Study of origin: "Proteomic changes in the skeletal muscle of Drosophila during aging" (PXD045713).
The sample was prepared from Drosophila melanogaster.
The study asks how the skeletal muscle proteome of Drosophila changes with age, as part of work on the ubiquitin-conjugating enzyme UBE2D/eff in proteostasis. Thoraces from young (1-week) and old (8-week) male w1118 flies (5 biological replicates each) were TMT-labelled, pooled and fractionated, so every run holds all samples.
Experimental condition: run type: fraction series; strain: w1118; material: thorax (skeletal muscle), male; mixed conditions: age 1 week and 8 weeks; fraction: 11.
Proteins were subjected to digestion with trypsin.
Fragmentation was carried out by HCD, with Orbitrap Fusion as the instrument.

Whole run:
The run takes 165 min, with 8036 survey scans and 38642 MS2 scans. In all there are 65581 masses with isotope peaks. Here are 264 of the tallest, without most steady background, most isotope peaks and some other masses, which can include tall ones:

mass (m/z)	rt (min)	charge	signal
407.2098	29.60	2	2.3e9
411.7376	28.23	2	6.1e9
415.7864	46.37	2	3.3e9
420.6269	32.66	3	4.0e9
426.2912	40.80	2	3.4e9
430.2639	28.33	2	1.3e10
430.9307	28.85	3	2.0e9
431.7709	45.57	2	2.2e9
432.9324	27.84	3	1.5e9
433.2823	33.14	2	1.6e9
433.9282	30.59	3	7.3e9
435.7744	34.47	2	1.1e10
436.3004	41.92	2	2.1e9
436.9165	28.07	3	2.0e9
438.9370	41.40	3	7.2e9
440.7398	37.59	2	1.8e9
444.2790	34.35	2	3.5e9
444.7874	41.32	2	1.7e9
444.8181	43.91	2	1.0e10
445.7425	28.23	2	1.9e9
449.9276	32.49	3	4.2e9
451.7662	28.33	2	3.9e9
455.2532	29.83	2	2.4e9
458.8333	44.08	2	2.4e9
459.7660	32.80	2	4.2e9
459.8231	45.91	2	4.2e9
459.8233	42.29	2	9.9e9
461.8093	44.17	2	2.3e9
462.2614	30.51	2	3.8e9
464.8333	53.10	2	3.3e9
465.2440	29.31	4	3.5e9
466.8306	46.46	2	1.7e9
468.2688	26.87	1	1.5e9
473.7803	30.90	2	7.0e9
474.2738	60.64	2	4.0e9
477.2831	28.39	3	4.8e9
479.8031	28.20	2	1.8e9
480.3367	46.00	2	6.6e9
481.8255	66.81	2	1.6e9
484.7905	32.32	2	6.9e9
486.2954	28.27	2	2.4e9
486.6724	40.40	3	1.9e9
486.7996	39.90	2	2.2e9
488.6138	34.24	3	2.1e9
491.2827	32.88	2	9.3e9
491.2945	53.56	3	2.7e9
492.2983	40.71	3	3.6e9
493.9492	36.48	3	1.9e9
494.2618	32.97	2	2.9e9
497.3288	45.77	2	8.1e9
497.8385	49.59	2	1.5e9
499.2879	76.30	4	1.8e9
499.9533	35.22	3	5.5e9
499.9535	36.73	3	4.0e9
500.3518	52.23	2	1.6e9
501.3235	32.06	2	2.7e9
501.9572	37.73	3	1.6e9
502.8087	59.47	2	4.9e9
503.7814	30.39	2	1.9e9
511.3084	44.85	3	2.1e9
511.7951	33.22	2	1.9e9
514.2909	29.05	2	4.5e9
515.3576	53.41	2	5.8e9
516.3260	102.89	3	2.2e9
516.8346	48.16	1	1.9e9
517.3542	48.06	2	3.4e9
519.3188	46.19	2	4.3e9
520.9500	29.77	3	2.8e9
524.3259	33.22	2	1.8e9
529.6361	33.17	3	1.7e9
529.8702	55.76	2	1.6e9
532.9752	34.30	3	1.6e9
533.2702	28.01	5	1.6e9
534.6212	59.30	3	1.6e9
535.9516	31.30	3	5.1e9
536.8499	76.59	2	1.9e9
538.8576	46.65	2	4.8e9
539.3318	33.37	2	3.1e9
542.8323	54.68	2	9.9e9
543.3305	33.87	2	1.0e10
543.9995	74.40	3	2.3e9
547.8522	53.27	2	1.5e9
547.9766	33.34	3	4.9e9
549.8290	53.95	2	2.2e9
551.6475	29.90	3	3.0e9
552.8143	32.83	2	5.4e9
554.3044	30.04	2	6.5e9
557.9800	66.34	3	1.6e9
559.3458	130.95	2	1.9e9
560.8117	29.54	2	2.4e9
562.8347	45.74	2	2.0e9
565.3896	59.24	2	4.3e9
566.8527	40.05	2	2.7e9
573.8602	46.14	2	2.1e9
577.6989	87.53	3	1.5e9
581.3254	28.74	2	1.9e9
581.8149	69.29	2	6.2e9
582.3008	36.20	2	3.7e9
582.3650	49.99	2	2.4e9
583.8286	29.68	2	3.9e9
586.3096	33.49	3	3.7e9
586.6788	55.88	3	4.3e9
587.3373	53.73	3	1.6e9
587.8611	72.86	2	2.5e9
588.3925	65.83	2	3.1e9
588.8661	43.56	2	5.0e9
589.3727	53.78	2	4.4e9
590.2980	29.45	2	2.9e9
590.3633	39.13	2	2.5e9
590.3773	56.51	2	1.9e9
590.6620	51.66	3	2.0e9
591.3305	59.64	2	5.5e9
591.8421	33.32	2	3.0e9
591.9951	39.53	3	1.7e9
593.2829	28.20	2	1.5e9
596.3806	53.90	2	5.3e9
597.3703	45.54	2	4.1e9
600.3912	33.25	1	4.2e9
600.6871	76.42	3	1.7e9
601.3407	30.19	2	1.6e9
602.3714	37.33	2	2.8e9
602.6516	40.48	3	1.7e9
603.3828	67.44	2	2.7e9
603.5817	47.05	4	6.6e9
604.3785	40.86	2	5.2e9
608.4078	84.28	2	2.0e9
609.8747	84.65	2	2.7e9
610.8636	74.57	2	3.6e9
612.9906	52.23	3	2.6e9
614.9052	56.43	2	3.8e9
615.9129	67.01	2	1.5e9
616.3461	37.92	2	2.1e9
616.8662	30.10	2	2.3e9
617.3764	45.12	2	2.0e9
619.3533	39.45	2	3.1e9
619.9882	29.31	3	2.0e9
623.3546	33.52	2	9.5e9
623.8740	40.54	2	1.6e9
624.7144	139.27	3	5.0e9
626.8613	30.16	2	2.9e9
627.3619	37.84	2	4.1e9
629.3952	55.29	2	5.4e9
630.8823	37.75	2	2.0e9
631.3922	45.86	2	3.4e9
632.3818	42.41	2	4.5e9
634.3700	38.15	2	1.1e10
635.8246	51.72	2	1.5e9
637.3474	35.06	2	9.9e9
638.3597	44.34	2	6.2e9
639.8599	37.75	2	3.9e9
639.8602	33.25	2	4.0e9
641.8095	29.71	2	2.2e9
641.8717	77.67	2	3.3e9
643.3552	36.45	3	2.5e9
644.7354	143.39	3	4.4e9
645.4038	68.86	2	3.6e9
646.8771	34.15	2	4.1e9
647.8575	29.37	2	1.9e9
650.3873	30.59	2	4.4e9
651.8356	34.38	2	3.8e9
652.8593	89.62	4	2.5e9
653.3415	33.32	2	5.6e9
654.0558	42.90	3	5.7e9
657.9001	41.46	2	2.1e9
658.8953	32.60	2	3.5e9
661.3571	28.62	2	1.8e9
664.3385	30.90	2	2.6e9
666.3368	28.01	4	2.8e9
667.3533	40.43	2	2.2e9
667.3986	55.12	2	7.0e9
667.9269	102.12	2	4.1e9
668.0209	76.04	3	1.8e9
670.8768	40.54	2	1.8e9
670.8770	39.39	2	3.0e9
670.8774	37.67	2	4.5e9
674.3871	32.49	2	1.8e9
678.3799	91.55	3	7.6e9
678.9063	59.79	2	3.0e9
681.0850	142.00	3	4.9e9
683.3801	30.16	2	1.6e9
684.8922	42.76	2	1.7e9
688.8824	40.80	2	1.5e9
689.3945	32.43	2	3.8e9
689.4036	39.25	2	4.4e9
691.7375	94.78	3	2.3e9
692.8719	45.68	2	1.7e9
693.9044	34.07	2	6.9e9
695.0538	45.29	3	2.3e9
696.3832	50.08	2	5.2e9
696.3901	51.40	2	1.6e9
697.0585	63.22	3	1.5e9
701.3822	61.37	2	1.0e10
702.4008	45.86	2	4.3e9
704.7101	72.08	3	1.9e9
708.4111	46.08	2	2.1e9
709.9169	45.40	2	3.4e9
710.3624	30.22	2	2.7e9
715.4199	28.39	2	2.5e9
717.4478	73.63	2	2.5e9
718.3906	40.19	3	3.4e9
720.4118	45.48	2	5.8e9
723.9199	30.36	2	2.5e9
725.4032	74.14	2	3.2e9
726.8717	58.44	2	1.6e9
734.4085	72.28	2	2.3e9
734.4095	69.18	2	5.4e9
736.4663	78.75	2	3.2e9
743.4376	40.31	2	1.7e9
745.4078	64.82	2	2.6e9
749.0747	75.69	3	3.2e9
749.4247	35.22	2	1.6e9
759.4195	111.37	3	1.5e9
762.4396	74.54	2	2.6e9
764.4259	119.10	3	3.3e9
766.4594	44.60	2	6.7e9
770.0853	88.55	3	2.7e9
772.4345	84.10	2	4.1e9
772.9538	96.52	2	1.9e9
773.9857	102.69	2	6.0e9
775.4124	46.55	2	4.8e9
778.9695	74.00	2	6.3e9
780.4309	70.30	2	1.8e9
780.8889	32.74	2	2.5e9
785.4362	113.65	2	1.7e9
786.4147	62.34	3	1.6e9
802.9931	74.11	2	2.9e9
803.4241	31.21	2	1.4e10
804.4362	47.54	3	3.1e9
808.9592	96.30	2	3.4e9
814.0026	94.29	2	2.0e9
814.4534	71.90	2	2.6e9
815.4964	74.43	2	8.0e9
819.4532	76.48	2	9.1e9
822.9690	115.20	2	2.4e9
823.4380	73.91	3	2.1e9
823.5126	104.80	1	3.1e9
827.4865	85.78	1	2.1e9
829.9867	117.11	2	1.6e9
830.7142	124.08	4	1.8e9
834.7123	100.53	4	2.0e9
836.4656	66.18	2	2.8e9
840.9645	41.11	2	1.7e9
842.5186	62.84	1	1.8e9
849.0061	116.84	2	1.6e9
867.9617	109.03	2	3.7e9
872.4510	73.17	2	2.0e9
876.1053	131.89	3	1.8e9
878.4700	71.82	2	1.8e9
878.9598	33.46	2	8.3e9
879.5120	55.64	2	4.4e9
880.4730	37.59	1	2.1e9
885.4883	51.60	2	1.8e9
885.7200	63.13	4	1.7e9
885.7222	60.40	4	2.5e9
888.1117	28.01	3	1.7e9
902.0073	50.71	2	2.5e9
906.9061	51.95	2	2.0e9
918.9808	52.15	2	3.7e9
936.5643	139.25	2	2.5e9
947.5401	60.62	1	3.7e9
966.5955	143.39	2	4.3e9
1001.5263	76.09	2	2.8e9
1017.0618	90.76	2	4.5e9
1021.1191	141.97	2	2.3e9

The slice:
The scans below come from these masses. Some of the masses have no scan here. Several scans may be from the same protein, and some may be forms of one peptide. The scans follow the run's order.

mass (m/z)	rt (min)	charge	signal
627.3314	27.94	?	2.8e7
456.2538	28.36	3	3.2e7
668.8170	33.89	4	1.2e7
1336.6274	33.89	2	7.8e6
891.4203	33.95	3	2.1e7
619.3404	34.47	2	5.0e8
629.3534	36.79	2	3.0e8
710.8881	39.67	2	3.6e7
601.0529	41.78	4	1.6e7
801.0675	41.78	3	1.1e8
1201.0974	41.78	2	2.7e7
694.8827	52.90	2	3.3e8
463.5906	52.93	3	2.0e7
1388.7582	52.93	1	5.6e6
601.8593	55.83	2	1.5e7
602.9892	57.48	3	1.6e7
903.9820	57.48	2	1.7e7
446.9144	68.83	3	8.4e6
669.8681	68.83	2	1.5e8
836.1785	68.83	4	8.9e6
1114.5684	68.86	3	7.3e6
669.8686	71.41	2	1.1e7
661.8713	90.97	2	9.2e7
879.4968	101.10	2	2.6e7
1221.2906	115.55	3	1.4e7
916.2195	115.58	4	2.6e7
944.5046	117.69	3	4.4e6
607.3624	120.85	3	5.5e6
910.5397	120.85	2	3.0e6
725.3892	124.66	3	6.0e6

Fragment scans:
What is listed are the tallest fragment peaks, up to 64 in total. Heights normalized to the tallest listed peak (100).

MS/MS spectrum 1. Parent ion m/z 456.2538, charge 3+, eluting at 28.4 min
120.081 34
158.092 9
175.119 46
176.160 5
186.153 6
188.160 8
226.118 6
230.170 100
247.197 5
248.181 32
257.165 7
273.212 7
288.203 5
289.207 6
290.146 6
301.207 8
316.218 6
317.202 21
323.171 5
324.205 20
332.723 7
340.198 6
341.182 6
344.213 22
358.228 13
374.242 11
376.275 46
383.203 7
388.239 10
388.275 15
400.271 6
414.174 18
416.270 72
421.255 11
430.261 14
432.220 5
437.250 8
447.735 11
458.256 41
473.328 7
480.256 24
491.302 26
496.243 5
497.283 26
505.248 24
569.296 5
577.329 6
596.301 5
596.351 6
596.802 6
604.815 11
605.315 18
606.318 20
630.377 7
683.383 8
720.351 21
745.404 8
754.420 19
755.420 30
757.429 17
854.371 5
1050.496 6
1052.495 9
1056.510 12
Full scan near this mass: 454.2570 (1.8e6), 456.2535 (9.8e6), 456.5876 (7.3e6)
Best candidate: (+229.16)-NNFDRDK(+229.16)
Chance of being right: 0.99
From: Coiled-coil-helix-coiled-coil-helix domain-containing protein 7 (Dmel\CG4186, Q9VPC2)
Peak annotations: 230.170 tag ion; 376.275 y1; 458.256 b2; 120.081 Imm-F; 491.302 y2; 344.213 b1; 720.351 b4; 324.205 y3++; 430.261 a2; 745.404 y4-NH3; 630.377 y3-NH3; 577.329 a3; 316.218 a1; 496.243 b6++

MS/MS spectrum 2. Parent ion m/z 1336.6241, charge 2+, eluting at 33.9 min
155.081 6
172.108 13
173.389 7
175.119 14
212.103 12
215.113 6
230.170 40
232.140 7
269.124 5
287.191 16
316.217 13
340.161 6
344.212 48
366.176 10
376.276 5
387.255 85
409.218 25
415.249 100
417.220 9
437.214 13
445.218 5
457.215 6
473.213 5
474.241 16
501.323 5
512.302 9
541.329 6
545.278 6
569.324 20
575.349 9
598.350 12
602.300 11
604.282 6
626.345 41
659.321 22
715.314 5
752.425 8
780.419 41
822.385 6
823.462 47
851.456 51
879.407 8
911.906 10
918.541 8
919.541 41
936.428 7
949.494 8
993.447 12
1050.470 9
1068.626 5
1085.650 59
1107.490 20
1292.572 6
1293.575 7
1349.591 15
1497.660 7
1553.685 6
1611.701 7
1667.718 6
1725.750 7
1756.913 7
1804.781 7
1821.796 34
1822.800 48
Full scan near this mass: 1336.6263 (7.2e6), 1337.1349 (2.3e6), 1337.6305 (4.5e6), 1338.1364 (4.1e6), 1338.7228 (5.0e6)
Best candidate: (+229.16)-GGAPGGPGAPGGGGFGGQGGGGGYGGAGGGAGR
Chance of being right: 0.99
From: Cuticular protein 47Ef, isoform C (Cpr47Ef, A1Z8H7)
Peak annotations: 415.249 b3; 387.255 a3; 851.456 b9; 1822.800 y24 iso1; 344.212 b2; 823.462 a9; 626.345 b6; 780.419 b8; 230.170 tag ion; 1821.796 y24; 659.321 y9; 1107.490 y15; 569.324 b5; 474.241 y6; 287.191 b1; 1349.591 y18; 175.119 y1; 437.214 internal PGGPGA; 316.217 a2; 598.350 a6; 212.103 internal PGG; 993.447 y13; 602.300 y8; 366.176 internal PGGPG; 417.220 y5; 512.302 b4; 1050.470 y14; 752.425 a8; 879.407 y11; 936.428 y12; 1293.575 y17 iso1; 232.140 y2; 1804.781 y24-NH3; 1292.572 y17; 155.081 internal PG; 1667.718 y22; 457.215 y6-NH3; 215.113 y2-NH3; 545.278 y7; 541.329 a5; 822.385 y10; 1553.685 y20; 269.124 internal GGPG; 473.213 internal PGGGGF

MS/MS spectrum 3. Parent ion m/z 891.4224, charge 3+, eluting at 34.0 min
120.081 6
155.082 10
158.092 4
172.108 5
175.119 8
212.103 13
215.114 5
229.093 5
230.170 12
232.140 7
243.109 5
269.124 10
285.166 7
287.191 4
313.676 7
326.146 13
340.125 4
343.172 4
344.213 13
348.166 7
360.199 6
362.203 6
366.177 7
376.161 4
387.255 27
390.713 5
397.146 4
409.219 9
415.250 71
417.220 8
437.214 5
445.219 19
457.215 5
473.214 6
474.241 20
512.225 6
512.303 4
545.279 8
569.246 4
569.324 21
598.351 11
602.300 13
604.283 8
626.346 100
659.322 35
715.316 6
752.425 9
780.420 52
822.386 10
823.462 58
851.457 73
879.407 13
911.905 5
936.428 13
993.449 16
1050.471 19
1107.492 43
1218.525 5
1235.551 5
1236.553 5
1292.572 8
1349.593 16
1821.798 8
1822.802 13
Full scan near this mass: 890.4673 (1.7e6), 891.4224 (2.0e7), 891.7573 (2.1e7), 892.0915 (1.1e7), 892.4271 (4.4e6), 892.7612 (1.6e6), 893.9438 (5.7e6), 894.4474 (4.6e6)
The same neutral mass as scan 2, in a different charge state and at about the same time. Recurring here: scan 2's y11, y12, y13, y14, y15, y17, y18 and y24.
Best candidate: (+229.16)-GGAPGGPGAPGGGGFGGQGGGGGYGGAGGGAGR
Chance of being right: 0.99
From: Cuticular protein 47Ef, isoform C (Cpr47Ef, A1Z8H7)
Peak annotations: 626.346 b6; 851.457 b9; 415.250 b3; 823.462 a9; 780.420 b8; 1107.492 y15; 659.322 y9; 387.255 a3; 569.324 b5; 474.241 y6; 1050.471 y14; 1349.593 y18; 993.449 y13; 936.428 y12; 344.213 b2; 212.103 internal PGG; 879.407 y11; 326.146 internal PGGGG; 1822.802 y24 iso1; 602.300 y8; 230.170 tag ion; 598.351 a6; 822.386 y10; 269.124 internal GGPG; 155.082 internal PG; 752.425 a8; 1292.572 y17; 1821.798 y24; 175.119 y1; 545.279 y7; 417.220 y5; 285.166 y3-H2O; 366.177 internal PGGPG; 232.140 y2; 120.081 Imm-F; 473.214 internal PGGGGF; 360.199 y4; 1236.553 y16 iso1; 437.214 internal PGGPGA; 1235.551 y16; 457.215 y6-NH3; 215.114 y2-NH3; 243.109 internal GGQ; 1218.525 y16-NH3; 229.093 internal GGGG; 158.092 y1-NH3; 343.172 y4-NH3; 287.191 b1; 512.303 b4

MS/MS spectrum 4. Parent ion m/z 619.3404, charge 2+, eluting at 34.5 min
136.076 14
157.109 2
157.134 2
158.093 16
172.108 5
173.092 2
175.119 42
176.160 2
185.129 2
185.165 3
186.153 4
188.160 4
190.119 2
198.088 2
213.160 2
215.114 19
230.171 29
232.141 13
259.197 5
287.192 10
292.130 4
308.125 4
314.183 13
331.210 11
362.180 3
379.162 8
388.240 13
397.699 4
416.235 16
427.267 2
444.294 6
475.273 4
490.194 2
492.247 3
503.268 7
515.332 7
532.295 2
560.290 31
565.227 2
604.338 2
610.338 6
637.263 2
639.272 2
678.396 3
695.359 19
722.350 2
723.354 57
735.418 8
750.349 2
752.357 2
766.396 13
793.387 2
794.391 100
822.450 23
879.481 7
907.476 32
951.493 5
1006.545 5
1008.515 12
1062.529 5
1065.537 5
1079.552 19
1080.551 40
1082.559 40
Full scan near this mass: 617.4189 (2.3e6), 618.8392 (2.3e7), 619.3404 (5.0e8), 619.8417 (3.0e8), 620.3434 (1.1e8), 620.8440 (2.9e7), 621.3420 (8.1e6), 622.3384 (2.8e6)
Best candidate: (+229.16)-GESGYAIVGR
Chance of being right: 0.99
From: Viking, isoform A (vkg, Q9VMV5)
Peak annotations: 794.391 b6; 723.354 b5; 175.119 y1; 907.476 b7; 560.290 b4; 230.171 tag ion; 822.450 y8; 695.359 a5; 215.114 y2-NH3; 158.093 y1-NH3; 416.235 b2; 136.076 Imm-Y; 232.141 y2; 766.396 a6; 314.183 y3-NH3; 388.240 a2; 331.210 y3; 287.192 b1; 735.418 y7; 379.162 internal SGYA; 879.481 a7; 515.332 y5; 503.268 b3; 444.294 y4; 610.338 parent-H2O++; 1006.545 b8; 951.493 y9; 259.197 a1; 308.125 internal SGY; 292.130 internal GYA; 475.273 a3; 678.396 y6; 185.165 internal IV-CO; 185.129 internal AI; 532.295 a4; 157.109 y1-H2O; 213.160 internal IV; 427.267 y4-NH3; 157.134 internal AI-CO

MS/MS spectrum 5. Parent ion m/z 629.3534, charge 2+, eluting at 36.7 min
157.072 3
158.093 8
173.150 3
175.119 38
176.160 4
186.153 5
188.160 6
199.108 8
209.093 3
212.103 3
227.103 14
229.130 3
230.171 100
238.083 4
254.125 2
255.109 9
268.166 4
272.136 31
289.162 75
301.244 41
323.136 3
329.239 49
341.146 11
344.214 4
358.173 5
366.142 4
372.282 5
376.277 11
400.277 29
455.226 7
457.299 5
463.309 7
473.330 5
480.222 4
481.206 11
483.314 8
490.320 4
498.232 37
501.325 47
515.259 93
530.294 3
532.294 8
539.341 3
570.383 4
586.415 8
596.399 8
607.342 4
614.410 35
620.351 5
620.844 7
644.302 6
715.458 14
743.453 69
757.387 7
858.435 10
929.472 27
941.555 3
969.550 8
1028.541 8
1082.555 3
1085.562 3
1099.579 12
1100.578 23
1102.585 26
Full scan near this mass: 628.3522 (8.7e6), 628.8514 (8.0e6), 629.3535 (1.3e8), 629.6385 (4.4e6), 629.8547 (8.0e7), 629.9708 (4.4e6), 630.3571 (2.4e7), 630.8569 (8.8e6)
Best candidate: (+229.16)-VATLEPENR
Chance of being right: 0.99
From: peptidylprolyl isomerase (zda, Q7K3D4)
Peak annotations: 230.171 tag ion; 515.259 y4; 289.162 y2; 743.453 b5; 329.239 b1; 501.325 b3; 301.244 a1; 175.119 y1; 498.232 y4-NH3; 614.410 b4; 272.136 y2-NH3; 400.277 b2; 929.472 y8; 227.103 internal EP; 715.458 a5; 341.146 internal PEN; 858.435 y7; 586.415 a4; 199.108 internal EP-CO; 596.399 b4-H2O; 969.550 b7; 158.093 y1-NH3; 483.314 b3-H2O; 757.387 y6; 620.844 parent-NH3++; 644.302 y5; 620.351 parent-H2O++; 372.282 a2; 473.330 a3; 323.136 internal PEN-H2O; 209.093 internal EP-H2O; 941.555 a7

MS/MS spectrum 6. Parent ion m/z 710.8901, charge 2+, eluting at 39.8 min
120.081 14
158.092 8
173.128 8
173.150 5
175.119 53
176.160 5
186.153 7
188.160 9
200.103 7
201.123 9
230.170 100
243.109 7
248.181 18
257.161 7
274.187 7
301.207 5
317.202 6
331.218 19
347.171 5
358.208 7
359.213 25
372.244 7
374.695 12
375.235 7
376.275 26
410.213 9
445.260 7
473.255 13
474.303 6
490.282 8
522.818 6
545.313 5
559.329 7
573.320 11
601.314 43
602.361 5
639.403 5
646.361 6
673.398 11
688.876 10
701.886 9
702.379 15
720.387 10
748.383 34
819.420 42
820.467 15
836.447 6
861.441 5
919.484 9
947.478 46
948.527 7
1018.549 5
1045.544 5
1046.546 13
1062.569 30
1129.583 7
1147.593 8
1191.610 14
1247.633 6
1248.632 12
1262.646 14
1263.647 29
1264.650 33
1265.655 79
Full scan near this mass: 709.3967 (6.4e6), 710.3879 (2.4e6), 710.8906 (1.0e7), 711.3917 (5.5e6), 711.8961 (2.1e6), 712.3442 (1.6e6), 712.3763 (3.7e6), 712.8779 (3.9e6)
Best candidate: (+229.16)-ENQFAQVTVR
Chance of being right: 0.99
From: Large ribosomal subunit protein mL45 (mRpL45, Q9VCX3)
Peak annotations: 230.170 tag ion; 175.119 y1; 947.478 b6; 601.314 b3; 819.420 b5; 748.383 b4; 1062.569 y9; 359.213 b1; 331.218 a1; 702.379 parent-NH3++; 820.467 y7; 120.081 Imm-F; 473.255 b2; 1046.546 b7; 573.320 a3; 673.398 y6; 720.387 a4; 201.123 internal VT; 919.484 a6; 701.886 parent-H2O++; 1147.593 b8; 158.092 y1-NH3; 173.128 internal VT-CO; 358.208 y3-NH3; 257.161 y2-NH3; 948.527 y8; 375.235 y3; 445.260 a2; 243.109 internal NQ; 200.103 internal AQ; 1129.583 b8-H2O; 274.187 y2; 474.303 y4; 602.361 y5; 1045.544 y9-NH3; 347.171 internal QFA; 1018.549 a7

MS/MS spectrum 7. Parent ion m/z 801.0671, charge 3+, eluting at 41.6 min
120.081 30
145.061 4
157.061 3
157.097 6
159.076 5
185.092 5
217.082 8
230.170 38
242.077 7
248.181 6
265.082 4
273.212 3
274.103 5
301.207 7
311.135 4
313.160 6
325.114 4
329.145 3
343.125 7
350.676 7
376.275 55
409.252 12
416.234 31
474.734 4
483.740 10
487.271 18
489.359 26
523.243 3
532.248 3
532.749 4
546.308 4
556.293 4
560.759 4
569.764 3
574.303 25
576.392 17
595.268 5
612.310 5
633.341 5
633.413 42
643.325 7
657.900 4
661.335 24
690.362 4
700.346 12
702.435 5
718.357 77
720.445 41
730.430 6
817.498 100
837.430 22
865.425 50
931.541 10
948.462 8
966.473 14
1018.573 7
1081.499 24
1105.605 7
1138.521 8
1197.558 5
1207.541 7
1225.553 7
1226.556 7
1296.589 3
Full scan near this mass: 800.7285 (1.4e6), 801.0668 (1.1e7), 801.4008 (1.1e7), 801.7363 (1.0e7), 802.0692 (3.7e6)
Best candidate: (+229.16)-ADASSGFTDGSASSNPSGSLK(+229.16)
Chance of being right: 0.99
From: Viking, isoform A (vkg, Q9VMV5)
Peak annotations: 817.498 y6; 718.357 b6; 376.275 y1; 865.425 b7; 633.413 y4; 720.445 y5; 230.170 tag ion; 416.234 b2; 120.081 Imm-F; 489.359 y2; 574.303 b4; 1081.499 b9; 661.335 b5; 837.430 a7; 487.271 b3; 576.392 y3; 966.473 b8; 409.252 y6++; 700.346 b6-H2O; 931.541 y7; 1138.521 b10; 217.082 internal TD; 948.462 b8-H2O; 301.207 b1; 1105.605 y9; 1018.573 y8; 1226.556 b11 iso1; 643.325 b5-H2O; 1225.553 b11; 1207.541 b11-H2O; 157.097 internal PS-CO; 633.341 a5; 274.103 internal DAS; 185.092 internal PS; 159.076 internal AS; 702.435 y5-H2O; 1197.558 a11; 546.308 a4; 690.362 a6; 145.061 internal SG; 556.293 b4-H2O; 1296.589 b12; 273.212 a1; 329.145 internal PSGS

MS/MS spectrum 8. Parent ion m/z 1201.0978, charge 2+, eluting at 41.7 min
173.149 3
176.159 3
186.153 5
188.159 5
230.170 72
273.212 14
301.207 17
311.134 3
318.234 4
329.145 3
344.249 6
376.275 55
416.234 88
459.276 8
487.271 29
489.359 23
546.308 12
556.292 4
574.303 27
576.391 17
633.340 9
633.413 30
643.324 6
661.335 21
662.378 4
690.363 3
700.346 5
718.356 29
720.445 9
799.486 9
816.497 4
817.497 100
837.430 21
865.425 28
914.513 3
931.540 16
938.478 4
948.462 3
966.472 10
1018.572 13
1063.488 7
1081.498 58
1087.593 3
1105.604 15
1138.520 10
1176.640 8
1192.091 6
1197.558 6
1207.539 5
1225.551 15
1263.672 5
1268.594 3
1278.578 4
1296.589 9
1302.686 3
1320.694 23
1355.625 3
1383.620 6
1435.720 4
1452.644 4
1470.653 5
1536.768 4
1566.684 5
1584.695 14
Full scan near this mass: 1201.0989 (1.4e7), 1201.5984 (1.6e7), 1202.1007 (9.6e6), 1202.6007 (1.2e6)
The same neutral mass as scan 7, in a different charge state and at about the same time. Recurring here: scan 7's y2, y3, y4, y5, y6, y7, y8 and y9.
Best candidate: (+229.16)-ADASSGFTDGSASSNPSGSLK(+229.16)
Chance of being right: 0.99
From: Viking, isoform A (vkg, Q9VMV5)
Peak annotations: 817.497 y6; 416.234 b2; 230.170 tag ion; 1081.498 b9; 376.275 y1; 633.413 y4; 718.356 b6; 487.271 b3; 865.425 b7; 574.303 b4; 489.359 y2; 1320.694 y12; 837.430 a7; 661.335 b5; 301.207 b1; 576.391 y3; 931.540 y7; 1105.604 y9; 1225.551 b11; 1584.695 b15; 273.212 a1; 1018.572 y8; 546.308 a4; 966.472 b8; 1138.520 b10; 1296.589 b12; 799.486 y6-H2O; 633.340 a5; 720.445 y5; 1176.640 y10; 459.276 a3; 1063.488 b9-H2O; 1197.558 a11; 1192.091 parent-H2O++; 643.324 b5-H2O; 1383.620 b13; 700.346 b6-H2O; 1263.672 y11; 1566.684 b15-H2O; 1470.653 b14; 1207.539 b11-H2O; 1278.578 b12-H2O; 938.478 a8; 1435.720 y13; 1536.768 y14; 1452.644 b14-H2O; 556.292 b4-H2O; 914.513 y7-NH3; 948.462 b8-H2O; 1302.686 y12-H2O; 329.145 internal PSGS; 690.363 a6; 1355.625 a13; 1268.594 a12; 1087.593 y9-H2O

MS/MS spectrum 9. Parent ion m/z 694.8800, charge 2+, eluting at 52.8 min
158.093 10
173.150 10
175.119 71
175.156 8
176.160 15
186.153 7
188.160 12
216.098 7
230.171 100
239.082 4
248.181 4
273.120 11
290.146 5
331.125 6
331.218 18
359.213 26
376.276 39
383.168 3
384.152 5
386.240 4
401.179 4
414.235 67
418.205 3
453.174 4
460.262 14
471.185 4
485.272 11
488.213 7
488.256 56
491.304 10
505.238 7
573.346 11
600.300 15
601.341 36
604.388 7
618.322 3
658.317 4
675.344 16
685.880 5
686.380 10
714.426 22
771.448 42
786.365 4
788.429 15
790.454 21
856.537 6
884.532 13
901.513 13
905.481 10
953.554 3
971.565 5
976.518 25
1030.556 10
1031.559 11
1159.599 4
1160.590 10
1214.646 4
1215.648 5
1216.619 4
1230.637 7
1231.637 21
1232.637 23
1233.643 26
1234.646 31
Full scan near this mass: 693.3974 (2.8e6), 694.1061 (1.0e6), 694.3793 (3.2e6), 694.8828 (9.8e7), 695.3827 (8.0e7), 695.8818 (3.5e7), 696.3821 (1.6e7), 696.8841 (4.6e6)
Best candidate: (+229.16)-EEILGLSQDR
Chance of being right: 0.99
From: Synapse-associated protein of 47 kDa (Sap47, Q960T2)
Peak annotations: 230.171 tag ion; 175.119 y1; 488.256 b2; 771.448 b5; 601.341 b3; 359.213 b1; 714.426 b4; 331.218 a1; 675.344 y6; 788.429 y7; 460.262 a2; 884.532 b6; 901.513 y8; 1031.559 y9 iso1; 273.120 y2-NH3; 573.346 a3; 1030.556 y9; 158.093 y1-NH3; 216.098 internal SQ; 488.213 y4-NH3; 505.238 y4; 856.537 a6; 331.125 internal SQD; 971.565 b7; 685.880 parent-H2O++; 1215.648 b9 iso1; 290.146 y2; 401.179 y3-NH3; 1214.646 b9; 658.317 y6-NH3; 418.205 y3; 953.554 b7-H2O; 618.322 y5

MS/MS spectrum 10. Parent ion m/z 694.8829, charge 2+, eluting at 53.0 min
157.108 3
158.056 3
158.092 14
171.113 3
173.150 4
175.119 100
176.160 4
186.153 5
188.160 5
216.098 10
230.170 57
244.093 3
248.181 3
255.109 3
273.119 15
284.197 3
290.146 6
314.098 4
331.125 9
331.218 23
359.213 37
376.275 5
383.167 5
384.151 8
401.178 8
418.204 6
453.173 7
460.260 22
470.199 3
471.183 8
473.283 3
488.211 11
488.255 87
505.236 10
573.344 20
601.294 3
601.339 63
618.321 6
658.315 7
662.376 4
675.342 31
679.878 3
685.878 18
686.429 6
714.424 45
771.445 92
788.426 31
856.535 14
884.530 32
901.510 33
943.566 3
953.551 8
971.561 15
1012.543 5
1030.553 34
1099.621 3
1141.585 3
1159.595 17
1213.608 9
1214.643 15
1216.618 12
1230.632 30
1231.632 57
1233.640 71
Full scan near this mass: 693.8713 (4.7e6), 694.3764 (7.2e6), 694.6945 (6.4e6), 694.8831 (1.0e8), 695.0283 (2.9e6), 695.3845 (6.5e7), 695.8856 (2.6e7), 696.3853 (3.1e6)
Same precursor as scan 9 and at about the same time. The peaks in common include scan 9's y2, y3, y4, y5, y6, y7, y8 and y9.
Best candidate: (+229.16)-EEILGLSQDR
Chance of being right: 0.99
From: Synapse-associated protein of 47 kDa (Sap47, Q960T2)
Peak annotations: 175.119 y1; 771.445 b5; 488.255 b2; 601.339 b3; 230.170 tag ion; 714.424 b4; 359.213 b1; 1030.553 y9; 901.510 y8; 884.530 b6; 788.426 y7; 675.342 y6; 331.218 a1; 460.260 a2; 573.344 a3; 685.878 parent-H2O++; 273.119 y2-NH3; 1214.643 b9; 971.561 b7; 158.092 y1-NH3; 856.535 a6; 488.211 y4-NH3; 505.236 y4; 216.098 internal SQ; 331.125 internal SQD; 953.551 b7-H2O; 401.178 y3-NH3; 658.315 y6-NH3; 290.146 y2; 618.321 y5; 686.429 a4; 418.204 y3; 1012.543 y9-H2O; 244.093 internal QD; 171.113 internal LG; 284.197 internal ILG; 943.566 a7; 1099.621 b8; 157.108 y1-H2O; 601.294 y5-NH3

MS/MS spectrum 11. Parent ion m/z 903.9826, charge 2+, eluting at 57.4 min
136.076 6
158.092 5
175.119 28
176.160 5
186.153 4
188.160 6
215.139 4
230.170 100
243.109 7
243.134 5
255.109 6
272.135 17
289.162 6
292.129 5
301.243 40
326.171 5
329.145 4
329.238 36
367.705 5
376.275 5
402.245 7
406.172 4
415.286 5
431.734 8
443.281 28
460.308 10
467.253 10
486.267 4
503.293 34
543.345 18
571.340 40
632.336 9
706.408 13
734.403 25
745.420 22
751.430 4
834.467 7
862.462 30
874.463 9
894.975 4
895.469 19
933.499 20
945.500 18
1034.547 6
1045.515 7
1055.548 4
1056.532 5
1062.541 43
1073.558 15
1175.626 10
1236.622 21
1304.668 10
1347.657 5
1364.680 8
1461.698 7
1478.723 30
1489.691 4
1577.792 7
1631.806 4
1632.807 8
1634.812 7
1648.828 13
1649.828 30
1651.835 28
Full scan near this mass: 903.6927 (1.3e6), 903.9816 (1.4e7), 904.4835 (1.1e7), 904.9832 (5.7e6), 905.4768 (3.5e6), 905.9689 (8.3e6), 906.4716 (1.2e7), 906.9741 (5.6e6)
Best candidate: (+229.16)-VNQYQAEIETLNR
Chance of being right: 0.99
From: Tumor suppressor protein 101 (TSG101, Q9VVA7)
Peak annotations: 230.170 tag ion; 1062.541 b7; 301.243 a1; 571.340 b3; 329.238 b1; 503.293 y4; 1478.723 y12; 862.462 b5; 175.119 y1; 443.281 b2; 734.403 b4; 745.420 y6; 1236.622 y10; 933.499 b6; 895.469 parent-NH3++; 543.345 a3; 945.500 y8; 272.135 y2-NH3; 1073.558 y9; 706.408 a4; 1304.668 b9; 1175.626 b8; 874.463 y7; 632.336 y5; 1364.680 y11; 1461.698 y12-NH3; 243.109 internal NQ; 834.467 a5; 402.245 y3; 1045.515 b7-NH3; 1034.547 a7; 289.162 y2; 136.076 Imm-Y; 1056.532 y9-NH3; 1347.657 y11-NH3; 158.092 y1-NH3; 415.286 a2; 243.134 internal EI; 292.129 internal QY; 215.139 internal TL; 329.145 internal QAE; 894.975 parent-H2O++; 406.172 internal NQY; 486.267 y4-NH3; 1055.548 y9-H2O

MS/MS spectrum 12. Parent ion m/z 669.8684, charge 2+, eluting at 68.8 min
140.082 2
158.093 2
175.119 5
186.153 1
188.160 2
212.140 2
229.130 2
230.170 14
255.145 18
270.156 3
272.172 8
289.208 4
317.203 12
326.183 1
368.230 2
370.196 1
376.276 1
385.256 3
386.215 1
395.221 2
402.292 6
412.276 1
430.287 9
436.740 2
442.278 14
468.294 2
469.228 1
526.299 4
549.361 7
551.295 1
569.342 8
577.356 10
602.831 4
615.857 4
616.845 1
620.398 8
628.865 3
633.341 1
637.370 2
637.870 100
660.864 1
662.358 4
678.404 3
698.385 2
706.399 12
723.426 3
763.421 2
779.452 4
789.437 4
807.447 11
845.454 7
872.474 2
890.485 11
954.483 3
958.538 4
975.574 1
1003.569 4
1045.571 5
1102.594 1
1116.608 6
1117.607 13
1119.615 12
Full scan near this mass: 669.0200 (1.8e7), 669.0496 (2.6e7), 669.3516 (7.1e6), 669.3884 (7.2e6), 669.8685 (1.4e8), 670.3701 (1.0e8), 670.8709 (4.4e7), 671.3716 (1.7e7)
Best candidate: (+229.16)-SIFETM(+15.99)LPR
Chance of being right: 0.99
From: Probable phosphorylase b kinase regulatory subunit beta (CG8475, Q9VLS1)
Peak annotations: 637.870 parent-CH4SO++; 255.145 y2-NH3; 230.170 tag ion; 317.203 b1; 706.399 b4; 890.485 b6-CH4SO; 807.447 b5; 577.356 b3; 430.287 b2; 569.342 y5-CH4SO; 272.172 y2; 549.361 a3; 845.454 y7-CH4SO; 402.292 a2; 175.119 y1; 958.538 y8-CH4SO; 1003.569 b7-CH4SO; 789.437 b5-H2O; 289.208 a1; 779.452 a5; 385.256 y3; 678.404 a4; 954.483 b6; 698.385 y6-CH4SO; 368.230 y3-NH3; 158.093 y1-NH3; 468.294 y4-CH4SO; 660.864 parent-H2O++; 412.276 b2-H2O; 633.341 y5

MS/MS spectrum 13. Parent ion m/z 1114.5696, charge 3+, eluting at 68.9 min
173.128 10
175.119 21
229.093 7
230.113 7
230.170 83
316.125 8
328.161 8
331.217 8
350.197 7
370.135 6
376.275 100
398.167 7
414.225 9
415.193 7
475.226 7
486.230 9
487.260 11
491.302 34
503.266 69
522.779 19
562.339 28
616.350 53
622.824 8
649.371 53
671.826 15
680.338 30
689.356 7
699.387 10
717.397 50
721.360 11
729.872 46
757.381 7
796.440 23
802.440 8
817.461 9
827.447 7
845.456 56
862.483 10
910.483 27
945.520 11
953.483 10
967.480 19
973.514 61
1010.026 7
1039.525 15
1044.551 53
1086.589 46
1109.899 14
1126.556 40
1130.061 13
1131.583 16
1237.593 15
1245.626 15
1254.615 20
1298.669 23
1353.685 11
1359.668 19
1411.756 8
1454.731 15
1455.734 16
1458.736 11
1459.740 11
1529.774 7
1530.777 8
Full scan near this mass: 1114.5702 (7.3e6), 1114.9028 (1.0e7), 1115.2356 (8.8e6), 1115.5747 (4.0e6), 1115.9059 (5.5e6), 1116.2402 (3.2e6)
Best candidate: (+229.16)-TGDITQQASNNVAASSITVQSENFSADK(+229.16)
Chance of being right: 0.99
From: NAD(+) hydrolase sarm1 (Sarm, Q6IDD9)
Peak annotations: 376.275 y1; 230.170 tag ion; 503.266 b3; 973.514 b7; 845.456 b6; 616.350 b4; 649.371 y4; 1044.551 b8; 717.397 b5; 1126.556 y8; 491.302 y2; 562.339 y3; 910.483 y6; 796.440 y5; 1254.615 y9; 1359.668 b11; 1455.734 y11 iso1; 1131.583 b9; 1039.525 y7; 1454.731 y11; 1237.593 y9-NH3; 1245.626 b10; 945.520 a7; 1353.685 y10; 1459.740 b12 iso1; 1458.736 b12; 699.387 b5-H2O; 817.461 a6; 328.161 internal QQA; 1530.777 b13 iso1; 316.125 internal SNN; 331.217 b1; 230.113 internal TQ; 229.093 internal NN; 415.193 internal QQAS; 827.447 b6-H2O; 1529.774 b13

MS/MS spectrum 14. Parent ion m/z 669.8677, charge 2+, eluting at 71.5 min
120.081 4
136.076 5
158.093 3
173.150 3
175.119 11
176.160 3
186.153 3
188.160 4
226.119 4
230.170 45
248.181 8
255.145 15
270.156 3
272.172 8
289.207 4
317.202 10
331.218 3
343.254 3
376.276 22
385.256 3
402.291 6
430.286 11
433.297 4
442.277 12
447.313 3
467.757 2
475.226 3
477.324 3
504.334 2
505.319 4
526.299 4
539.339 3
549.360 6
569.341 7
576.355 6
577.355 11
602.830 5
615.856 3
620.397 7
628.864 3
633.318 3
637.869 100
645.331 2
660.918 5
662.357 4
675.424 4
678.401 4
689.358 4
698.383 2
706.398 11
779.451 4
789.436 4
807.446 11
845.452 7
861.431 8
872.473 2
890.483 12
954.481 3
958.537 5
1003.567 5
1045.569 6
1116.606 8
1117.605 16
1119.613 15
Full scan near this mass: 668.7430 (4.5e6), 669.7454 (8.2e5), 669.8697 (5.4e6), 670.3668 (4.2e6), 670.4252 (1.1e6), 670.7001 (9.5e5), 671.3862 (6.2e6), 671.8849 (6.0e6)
The same precursor as scan 12, but 3 min later. The peaks in common include that scan's b2, b3, b4, b5, b6, y1, y2 and y3.
Best candidate: (+229.16)-SIFETM(+15.99)LPR
Chance of being right: 0.99
From: Probable phosphorylase b kinase regulatory subunit beta (CG8475, Q9VLS1)
Peak annotations: 637.869 parent-CH4SO++; 230.170 tag ion; 255.145 y2-NH3; 890.483 b6-CH4SO; 706.398 b4; 577.355 b3; 807.446 b5; 175.119 y1; 430.286 b2; 317.202 b1; 272.172 y2; 845.452 y7-CH4SO; 569.341 y5-CH4SO; 549.360 a3; 402.291 a2; 1003.567 b7-CH4SO; 958.537 y8-CH4SO; 120.081 Imm-F; 678.401 a4; 289.207 a1; 789.436 b5-H2O; 779.451 a5; 954.481 b6; 158.093 y1-NH3; 385.256 y3; 698.383 y6-CH4SO

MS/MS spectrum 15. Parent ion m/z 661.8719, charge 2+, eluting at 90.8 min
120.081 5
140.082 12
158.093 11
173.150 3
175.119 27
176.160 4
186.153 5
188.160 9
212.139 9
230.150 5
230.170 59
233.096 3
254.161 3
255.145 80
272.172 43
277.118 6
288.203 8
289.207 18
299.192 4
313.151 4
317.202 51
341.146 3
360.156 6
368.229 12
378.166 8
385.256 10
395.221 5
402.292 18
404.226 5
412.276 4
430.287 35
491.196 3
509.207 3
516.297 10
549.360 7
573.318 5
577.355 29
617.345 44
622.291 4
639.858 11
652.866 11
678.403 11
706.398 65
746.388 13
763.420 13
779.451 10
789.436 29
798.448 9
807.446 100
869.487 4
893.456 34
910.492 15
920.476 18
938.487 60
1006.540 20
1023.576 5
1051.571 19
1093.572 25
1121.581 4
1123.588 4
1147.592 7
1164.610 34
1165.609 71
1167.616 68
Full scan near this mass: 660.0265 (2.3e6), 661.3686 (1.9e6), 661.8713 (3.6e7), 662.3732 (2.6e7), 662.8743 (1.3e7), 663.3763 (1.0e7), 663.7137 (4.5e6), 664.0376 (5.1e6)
Relative to scan 14, the neutral mass is about 15.99 Da lighter. The peaks in common include that scan's b1, b2, b3, b4, b5, y1, y2 and y3. Shifted by that mass: scan 14's b6 to 938.487.
Best candidate: (+229.16)-SIFETMLPR
Chance of being right: 0.99
From: Probable phosphorylase b kinase regulatory subunit beta (CG8475, Q9VLS1)
Peak annotations: 807.446 b5; 255.145 y2-NH3; 706.398 b4; 938.487 b6; 230.170 tag ion; 317.202 b1; 617.345 y5; 272.172 y2; 430.287 b2; 893.456 y7; 789.436 b5-H2O; 577.355 b3; 175.119 y1; 1006.540 y8; 1051.571 b7; 402.292 a2; 920.476 b6-H2O; 289.207 a1; 910.492 a6; 746.388 y6; 368.229 y3-NH3; 652.866 parent-H2O++; 678.403 a4; 158.093 y1-NH3; 779.451 a5; 385.256 y3; 516.297 y4; 378.166 internal FET; 549.360 a3; 277.118 internal FE; 360.156 internal FET-H2O; 120.081 Imm-F; 1023.576 a7; 412.276 b2-H2O; 233.096 internal TM; 509.207 internal FETM; 254.161 y2-H2O

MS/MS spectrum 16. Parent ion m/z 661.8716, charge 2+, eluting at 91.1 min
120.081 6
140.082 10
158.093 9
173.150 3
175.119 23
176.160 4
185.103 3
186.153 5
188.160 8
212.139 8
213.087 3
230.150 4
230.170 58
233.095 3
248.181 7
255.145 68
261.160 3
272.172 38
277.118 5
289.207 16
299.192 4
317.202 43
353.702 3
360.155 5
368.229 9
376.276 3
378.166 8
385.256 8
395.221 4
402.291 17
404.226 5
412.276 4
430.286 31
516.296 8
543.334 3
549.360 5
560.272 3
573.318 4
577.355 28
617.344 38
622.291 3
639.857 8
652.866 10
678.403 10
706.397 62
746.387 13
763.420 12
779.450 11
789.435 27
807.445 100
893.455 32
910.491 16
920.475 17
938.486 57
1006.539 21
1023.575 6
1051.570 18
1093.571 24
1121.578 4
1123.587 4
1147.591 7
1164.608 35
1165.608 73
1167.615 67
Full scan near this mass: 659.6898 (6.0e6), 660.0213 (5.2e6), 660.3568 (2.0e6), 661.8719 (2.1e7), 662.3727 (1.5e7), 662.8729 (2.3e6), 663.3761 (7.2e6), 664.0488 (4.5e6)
The same precursor as scan 15 and at about the same time. Recurring here: scan 15's y1, y2, y3, y4, y5, y6, y7 and y8.
Best candidate: (+229.16)-SIFETMLPR
Chance of being right: 0.99
From: Probable phosphorylase b kinase regulatory subunit beta (CG8475, Q9VLS1)
Peak annotations: 807.445 b5; 255.145 y2-NH3; 706.397 b4; 230.170 tag ion; 938.486 b6; 317.202 b1; 272.172 y2; 617.344 y5; 893.455 y7; 430.286 b2; 577.355 b3; 789.435 b5-H2O; 175.119 y1; 1006.539 y8; 1051.570 b7; 920.475 b6-H2O; 402.291 a2; 289.207 a1; 910.491 a6; 746.387 y6; 779.450 a5; 678.403 a4; 652.866 parent-H2O++; 368.229 y3-NH3; 158.093 y1-NH3; 385.256 y3; 516.296 y4; 378.166 internal FET; 1023.575 a7; 120.081 Imm-F; 549.360 a3; 277.118 internal FE; 360.155 internal FET-H2O; 412.276 b2-H2O; 233.095 internal TM; 261.160 internal IF

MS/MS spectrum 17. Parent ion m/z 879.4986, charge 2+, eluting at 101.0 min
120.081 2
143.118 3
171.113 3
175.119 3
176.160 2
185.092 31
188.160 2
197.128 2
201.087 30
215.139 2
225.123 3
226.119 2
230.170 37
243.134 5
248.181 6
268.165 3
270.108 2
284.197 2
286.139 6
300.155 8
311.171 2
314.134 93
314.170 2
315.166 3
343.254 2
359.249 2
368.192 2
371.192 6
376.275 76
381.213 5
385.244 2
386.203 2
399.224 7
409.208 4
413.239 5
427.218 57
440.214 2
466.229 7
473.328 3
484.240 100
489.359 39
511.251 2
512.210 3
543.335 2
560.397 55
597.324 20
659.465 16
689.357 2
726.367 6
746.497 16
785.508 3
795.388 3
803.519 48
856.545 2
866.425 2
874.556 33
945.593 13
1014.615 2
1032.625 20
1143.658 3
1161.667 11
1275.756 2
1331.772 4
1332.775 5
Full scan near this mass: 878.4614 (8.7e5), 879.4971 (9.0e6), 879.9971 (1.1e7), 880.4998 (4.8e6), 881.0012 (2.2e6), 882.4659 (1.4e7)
Best candidate: (+42.01)-AAELGLESAAGSVAIK(+229.16)
Chance of being right: 0.99
From: Isoform 2 of S-adenosylmethionine mitochondrial carrier protein homolog (CG4743, Q9VBN7-2)
Peak annotations: 484.240 b5; 314.134 b3; 376.275 y1; 427.218 b4; 560.397 y3; 803.519 y6; 489.359 y2; 230.170 tag ion; 874.556 y7; 185.092 b2; 201.087 internal AE; 1032.625 y9; 597.324 b6; 659.465 y4; 746.497 y5; 945.593 y8; 1161.667 y10; 300.155 internal ELG; 466.229 b5-H2O; 399.224 a4; 286.139 a3; 371.192 internal AELG; 726.367 b7; 413.239 internal ELGL; 1332.775 y12 iso1; 243.134 internal EL; 409.208 b4-H2O; 1331.772 y12; 171.113 internal LG; 785.508 y6-H2O; 315.166 internal AGSV; 1143.658 y10-H2O; 795.388 b8-H2O; 225.123 internal EL-H2O; 143.118 internal LG-CO; 284.197 internal LGL; 866.425 b9-H2O; 314.170 internal AEL; 215.139 internal EL-CO; 1014.615 y9-H2O; 856.545 y7-H2O; 359.249 y1-NH3

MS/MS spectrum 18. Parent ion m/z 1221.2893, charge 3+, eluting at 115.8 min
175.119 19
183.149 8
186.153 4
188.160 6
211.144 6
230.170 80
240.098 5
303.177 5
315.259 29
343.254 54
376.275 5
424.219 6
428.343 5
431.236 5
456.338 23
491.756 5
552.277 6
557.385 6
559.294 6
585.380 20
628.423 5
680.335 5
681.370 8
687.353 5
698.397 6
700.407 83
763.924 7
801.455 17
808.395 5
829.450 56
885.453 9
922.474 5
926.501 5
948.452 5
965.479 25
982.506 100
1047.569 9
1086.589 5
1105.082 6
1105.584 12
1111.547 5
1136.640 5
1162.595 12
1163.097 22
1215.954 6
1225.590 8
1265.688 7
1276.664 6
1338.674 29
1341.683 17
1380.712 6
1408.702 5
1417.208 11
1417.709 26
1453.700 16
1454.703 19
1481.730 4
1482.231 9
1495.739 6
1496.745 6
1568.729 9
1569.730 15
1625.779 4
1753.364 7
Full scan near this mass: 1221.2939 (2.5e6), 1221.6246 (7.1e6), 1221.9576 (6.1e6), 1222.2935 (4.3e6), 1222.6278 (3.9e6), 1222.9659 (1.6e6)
Best candidate: (+229.16)-LLEDEPPLSFRPLLEDDDINEPPTQQQQR
Chance of being right: 0.99
From: Trehalose transporter 1 (Tret1, A1Z8N1)
Peak annotations: 982.506 y8; 700.407 b4; 230.170 tag ion; 829.450 b5; 343.254 b1; 315.259 a1; 1338.674 y11; 1417.709 y24++ iso1; 965.479 y8-NH3; 456.338 b2; 1163.097 b18++ iso1; 585.380 b3; 175.119 y1; 1454.703 y12 iso1; 801.455 a5; 1453.700 y12; 1569.730 y13 iso1; 1105.584 b17++ iso1; 1162.595 b18++; 1417.208 y24++; 885.453 y7; 1568.729 y13; 1047.569 b16++; 1482.231 y25++ iso1; 1225.590 y10; 183.149 internal PL-CO; 763.924 b11++; 559.294 y4; 1105.082 b17++; 211.144 internal PL; 424.219 internal PPTQ; 557.385 a3; 552.277 internal PPTQQ; 698.397 internal PPLSFR; 491.756 y8++; 926.501 b6; 687.353 y5; 428.343 a2; 1136.640 b8; 1111.547 y9; 680.335 internal PPTQQQ; 1408.702 y24-NH3++; 303.177 y2; 431.236 y3; 1481.730 y25++

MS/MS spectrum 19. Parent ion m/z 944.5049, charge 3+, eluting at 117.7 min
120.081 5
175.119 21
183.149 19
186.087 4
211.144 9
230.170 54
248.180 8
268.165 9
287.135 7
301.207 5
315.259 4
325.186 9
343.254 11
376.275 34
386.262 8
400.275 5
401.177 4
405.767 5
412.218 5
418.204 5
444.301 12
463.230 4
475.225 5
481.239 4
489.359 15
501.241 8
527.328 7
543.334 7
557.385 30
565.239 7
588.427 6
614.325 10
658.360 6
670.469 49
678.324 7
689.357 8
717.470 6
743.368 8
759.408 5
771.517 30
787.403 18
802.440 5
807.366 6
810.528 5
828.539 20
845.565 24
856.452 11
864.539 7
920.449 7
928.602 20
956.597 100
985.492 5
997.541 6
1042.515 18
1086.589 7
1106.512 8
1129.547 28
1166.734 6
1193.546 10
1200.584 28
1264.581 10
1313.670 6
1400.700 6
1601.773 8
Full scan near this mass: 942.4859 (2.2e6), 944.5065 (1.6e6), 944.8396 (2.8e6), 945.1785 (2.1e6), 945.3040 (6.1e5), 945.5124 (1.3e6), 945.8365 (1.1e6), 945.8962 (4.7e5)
Best candidate: (+229.16)-LTLLTGQPLGGSSLASGELEIM(+15.99)QDR
Chance of being right: 0.99
From: Alpha-mannosidase 2 (alpha-Man-IIa, Q24451)
Peak annotations: 956.597 b7; 230.170 tag ion; 670.469 b4; 557.385 b3; 771.517 b5; 1129.547 y22-NH3++; 1200.584 y11-CH4SO; 175.119 y1; 828.539 b6; 928.602 a7; 183.149 internal PL-CO; 1042.515 y9-CH4SO; 444.301 b2; 343.254 b1; 856.452 y7-CH4SO; 1193.546 y10; 1264.581 y11; 614.325 y5-CH4SO; 325.186 internal PLGG; 268.165 internal PLG; 211.144 internal PL; 1601.773 y16-CH4SO; 1106.512 y9; 501.241 y4-CH4SO; 743.368 y6-CH4SO; 287.135 internal TGQ; 565.239 y4; 920.449 y7; 678.324 y5; 1313.670 y12-CH4SO; 807.366 y6; 1166.734 b9; 1400.700 y13-CH4SO; 418.204 y3; 985.492 y8-CH4SO; 810.528 b6-H2O; 412.218 internal PLGGS; 186.087 internal GQ; 315.259 a1; 401.177 y3-NH3

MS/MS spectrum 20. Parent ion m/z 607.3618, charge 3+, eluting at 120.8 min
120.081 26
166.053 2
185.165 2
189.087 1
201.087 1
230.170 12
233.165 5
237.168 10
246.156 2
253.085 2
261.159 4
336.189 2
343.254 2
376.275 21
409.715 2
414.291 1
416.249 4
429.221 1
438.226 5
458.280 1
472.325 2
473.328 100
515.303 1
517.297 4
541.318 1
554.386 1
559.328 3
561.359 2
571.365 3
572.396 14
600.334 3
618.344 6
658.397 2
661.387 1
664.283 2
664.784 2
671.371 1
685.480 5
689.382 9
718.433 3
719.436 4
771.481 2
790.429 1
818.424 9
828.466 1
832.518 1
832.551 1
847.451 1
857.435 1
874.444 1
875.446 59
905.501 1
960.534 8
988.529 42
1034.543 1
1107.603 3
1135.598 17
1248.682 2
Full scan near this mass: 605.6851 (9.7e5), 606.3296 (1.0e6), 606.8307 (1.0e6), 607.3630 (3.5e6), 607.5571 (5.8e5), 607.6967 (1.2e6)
Best candidate: (+229.16)-WTTAEGLFIVPK(+229.16)
Chance of being right: 0.99
From: GH21273p (BEST:LD29996, Q9VNA3)
Peak annotations: 473.328 y2; 875.446 b6; 988.529 b7; 120.081 Imm-F; 376.275 y1; 1135.598 b8; 572.396 y3; 230.170 tag ion; 237.168 y2++; 818.424 b5; 689.382 b4; 960.534 a7; 618.344 b3; 233.165 internal LF-CO; 685.480 y4; 416.249 b1; 517.297 b2; 261.159 internal LF; 1107.603 a8; 600.334 b3-H2O; 1248.682 b9; 201.087 internal AE; 671.371 b4-H2O; 832.551 y5; 790.429 a5; 554.386 y3-H2O; 847.451 a6; 661.387 a4; 857.435 b6-H2O

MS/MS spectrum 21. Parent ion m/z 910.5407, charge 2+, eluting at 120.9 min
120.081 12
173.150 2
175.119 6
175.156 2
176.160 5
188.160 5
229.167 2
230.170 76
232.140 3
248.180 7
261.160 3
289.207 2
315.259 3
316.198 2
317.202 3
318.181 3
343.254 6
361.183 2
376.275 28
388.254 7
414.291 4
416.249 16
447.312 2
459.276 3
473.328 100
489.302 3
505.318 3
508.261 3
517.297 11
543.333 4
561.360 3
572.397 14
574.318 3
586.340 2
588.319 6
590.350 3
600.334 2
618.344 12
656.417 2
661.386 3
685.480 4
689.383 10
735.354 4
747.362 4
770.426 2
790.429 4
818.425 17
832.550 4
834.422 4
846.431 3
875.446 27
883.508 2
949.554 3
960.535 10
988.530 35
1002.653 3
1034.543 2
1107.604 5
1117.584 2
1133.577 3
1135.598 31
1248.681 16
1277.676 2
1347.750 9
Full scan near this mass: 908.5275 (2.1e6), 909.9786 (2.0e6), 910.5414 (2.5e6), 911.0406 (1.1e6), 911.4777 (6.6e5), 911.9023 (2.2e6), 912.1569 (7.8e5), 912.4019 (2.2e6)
Same neutral mass as scan 20, in a different charge state and at about the same time. Recurring here: scan 20's b7, b8, b9, y1, y2, y3, y4 and y5.
Best candidate: (+229.16)-WTTAEGLFIVPK(+229.16)
Chance of being right: 0.99
From: GH21273p (BEST:LD29996, Q9VNA3)
Peak annotations: 473.328 y2; 230.170 tag ion; 988.530 b7; 1135.598 b8; 376.275 y1; 875.446 b6; 818.425 b5; 1248.681 b9; 416.249 b1; 572.397 y3; 618.344 b3; 120.081 Imm-F; 517.297 b2; 689.383 b4; 960.535 a7; 1347.750 b10; 388.254 a1; 1107.604 a8; 832.550 y5; 685.480 y4; 790.429 a5; 1002.653 y7; 318.181 internal GLF; 590.350 a3; 661.386 a4; 261.160 internal LF; 489.302 a2; 600.334 b3-H2O; 1117.584 b8-H2O

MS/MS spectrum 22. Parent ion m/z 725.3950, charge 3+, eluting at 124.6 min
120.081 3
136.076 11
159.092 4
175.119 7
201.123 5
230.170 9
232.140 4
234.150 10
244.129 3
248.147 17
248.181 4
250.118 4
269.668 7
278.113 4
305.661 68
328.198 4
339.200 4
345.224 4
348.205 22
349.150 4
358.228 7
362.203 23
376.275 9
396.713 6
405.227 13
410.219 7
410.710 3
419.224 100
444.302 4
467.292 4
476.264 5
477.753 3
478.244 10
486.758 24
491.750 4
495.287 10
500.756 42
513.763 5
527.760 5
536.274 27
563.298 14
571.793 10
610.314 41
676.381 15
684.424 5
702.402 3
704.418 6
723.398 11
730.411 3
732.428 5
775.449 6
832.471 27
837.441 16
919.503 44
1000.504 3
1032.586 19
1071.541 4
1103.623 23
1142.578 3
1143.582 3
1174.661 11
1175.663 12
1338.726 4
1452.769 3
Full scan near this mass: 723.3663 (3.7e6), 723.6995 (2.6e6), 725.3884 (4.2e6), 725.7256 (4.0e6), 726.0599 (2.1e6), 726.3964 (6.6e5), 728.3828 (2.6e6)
Best candidate: (+229.16)-AGHDINYAALSGVLSMLGR
Chance of being right: 0.90
From: Alpha-methylacyl-CoA racemase, isoform A (Amacr, Q9VIK0)
Peak annotations: 419.224 b6++; 305.661 b4++; 919.503 y9; 500.756 b7++; 610.314 b4; 536.274 b8++; 832.471 y8; 362.203 b5++; 1103.623 y11; 1032.586 y10; 248.147 b3++; 837.441 b6; 676.381 y6; 563.298 y5; 1175.663 y12 iso1; 723.398 b5; 136.076 Imm-Y; 1174.661 y12; 495.287 b3; 571.793 b9++; 230.170 tag ion; 410.219 b6-H2O++; 175.119 y1; 358.228 b2; 775.449 y7; 527.760 b8-NH3++; 201.123 internal LS; 476.264 y4; 328.198 y3-NH3; 250.118 internal NY-CO; 1071.541 b8; 278.113 internal NY; 491.750 b7-H2O++; 232.140 y2; 349.150 internal NYA; 345.224 y3; 467.292 a3; 1000.504 b7; 244.129 internal SGV; 1143.582 b9 iso1; 1142.578 b9; 410.710 b6-NH3++

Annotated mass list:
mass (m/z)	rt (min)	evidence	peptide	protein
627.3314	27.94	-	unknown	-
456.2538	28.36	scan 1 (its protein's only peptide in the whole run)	(+229.16)-NNFDRDK(+229.16)	Coiled-coil-helix-coiled-coil-helix domain-containing protein 7 (Q9VPC2) (rests on one peptide)
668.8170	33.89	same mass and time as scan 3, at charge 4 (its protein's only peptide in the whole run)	(+229.16)-GGAPGGPGAPGGGGFGGQGGGGGYGGAGGGAGR	Cpr47Ef (rests on one peptide)
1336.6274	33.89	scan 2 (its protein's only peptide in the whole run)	(+229.16)-GGAPGGPGAPGGGGFGGQGGGGGYGGAGGGAGR	Cpr47Ef (rests on one peptide)
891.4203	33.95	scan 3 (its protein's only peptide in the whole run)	(+229.16)-GGAPGGPGAPGGGGFGGQGGGGGYGGAGGGAGR	Cpr47Ef (rests on one peptide)
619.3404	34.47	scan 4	(+229.16)-GESGYAIVGR	vkg
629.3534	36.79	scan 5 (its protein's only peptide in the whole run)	(+229.16)-VATLEPENR	zda (rests on one peptide)
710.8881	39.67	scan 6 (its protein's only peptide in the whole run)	(+229.16)-ENQFAQVTVR	mRpL45 (rests on one peptide)
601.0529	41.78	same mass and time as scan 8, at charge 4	(+229.16)-ADASSGFTDGSASSNPSGSLK(+229.16)	vkg
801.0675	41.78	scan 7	(+229.16)-ADASSGFTDGSASSNPSGSLK(+229.16)	vkg
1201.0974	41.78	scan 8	(+229.16)-ADASSGFTDGSASSNPSGSLK(+229.16)	vkg
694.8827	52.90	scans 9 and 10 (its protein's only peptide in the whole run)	(+229.16)-EEILGLSQDR	Sap47 (rests on one peptide)
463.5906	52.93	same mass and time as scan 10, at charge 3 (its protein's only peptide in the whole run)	(+229.16)-EEILGLSQDR	Sap47 (rests on one peptide)
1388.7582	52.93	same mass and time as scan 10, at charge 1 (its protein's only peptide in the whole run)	(+229.16)-EEILGLSQDR	Sap47 (rests on one peptide)
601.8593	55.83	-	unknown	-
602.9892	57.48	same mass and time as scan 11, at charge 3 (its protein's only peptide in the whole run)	(+229.16)-VNQYQAEIETLNR	TSG101 (rests on one peptide)
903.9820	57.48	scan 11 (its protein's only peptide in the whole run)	(+229.16)-VNQYQAEIETLNR	TSG101 (rests on one peptide)
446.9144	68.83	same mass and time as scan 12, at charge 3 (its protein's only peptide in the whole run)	(+229.16)-SIFETM(+15.99)LPR	CG8475 (rests on one peptide)
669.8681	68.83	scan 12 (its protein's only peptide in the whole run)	(+229.16)-SIFETM(+15.99)LPR	CG8475 (rests on one peptide)
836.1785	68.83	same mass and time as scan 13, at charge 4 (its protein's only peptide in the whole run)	(+229.16)-TGDITQQASNNVAASSITVQSENFSADK(+229.16)	Sarm (rests on one peptide)
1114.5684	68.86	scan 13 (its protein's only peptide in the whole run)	(+229.16)-TGDITQQASNNVAASSITVQSENFSADK(+229.16)	Sarm (rests on one peptide)
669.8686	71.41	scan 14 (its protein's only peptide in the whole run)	(+229.16)-SIFETM(+15.99)LPR	CG8475 (rests on one peptide)
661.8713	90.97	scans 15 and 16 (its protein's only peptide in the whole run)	(+229.16)-SIFETMLPR	CG8475 (rests on one peptide)
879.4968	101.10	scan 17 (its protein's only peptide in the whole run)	(+42.01)-AAELGLESAAGSVAIK(+229.16)	Isoform 2 of S-adenosylmethionine mitochondrial carrier protein homolog (Q9VBN7-2) (rests on one peptide)
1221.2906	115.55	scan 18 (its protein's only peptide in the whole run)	(+229.16)-LLEDEPPLSFRPLLEDDDINEPPTQQQQR	Tret1 (rests on one peptide)
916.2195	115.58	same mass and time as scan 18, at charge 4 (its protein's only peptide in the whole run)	(+229.16)-LLEDEPPLSFRPLLEDDDINEPPTQQQQR	Tret1 (rests on one peptide)
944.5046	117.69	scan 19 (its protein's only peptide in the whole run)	(+229.16)-LTLLTGQPLGGSSLASGELEIM(+15.99)QDR	alpha-Man-IIa (rests on one peptide)
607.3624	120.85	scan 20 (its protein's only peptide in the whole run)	(+229.16)-WTTAEGLFIVPK(+229.16)	GH21273p (Q9VNA3) (rests on one peptide)
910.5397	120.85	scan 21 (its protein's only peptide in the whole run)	(+229.16)-WTTAEGLFIVPK(+229.16)	GH21273p (Q9VNA3) (rests on one peptide)
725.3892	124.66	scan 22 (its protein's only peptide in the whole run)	(+229.16)-AGHDINYAALSGVLSMLGR	Amacr (rests on one peptide)

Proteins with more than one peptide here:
- Scans 4, 7 and 8: 2 peptides of Viking, isoform A (vkg, Q9VMV5). These scans cover residues 1342-1351 and 1750-1770 of its 1940 residues.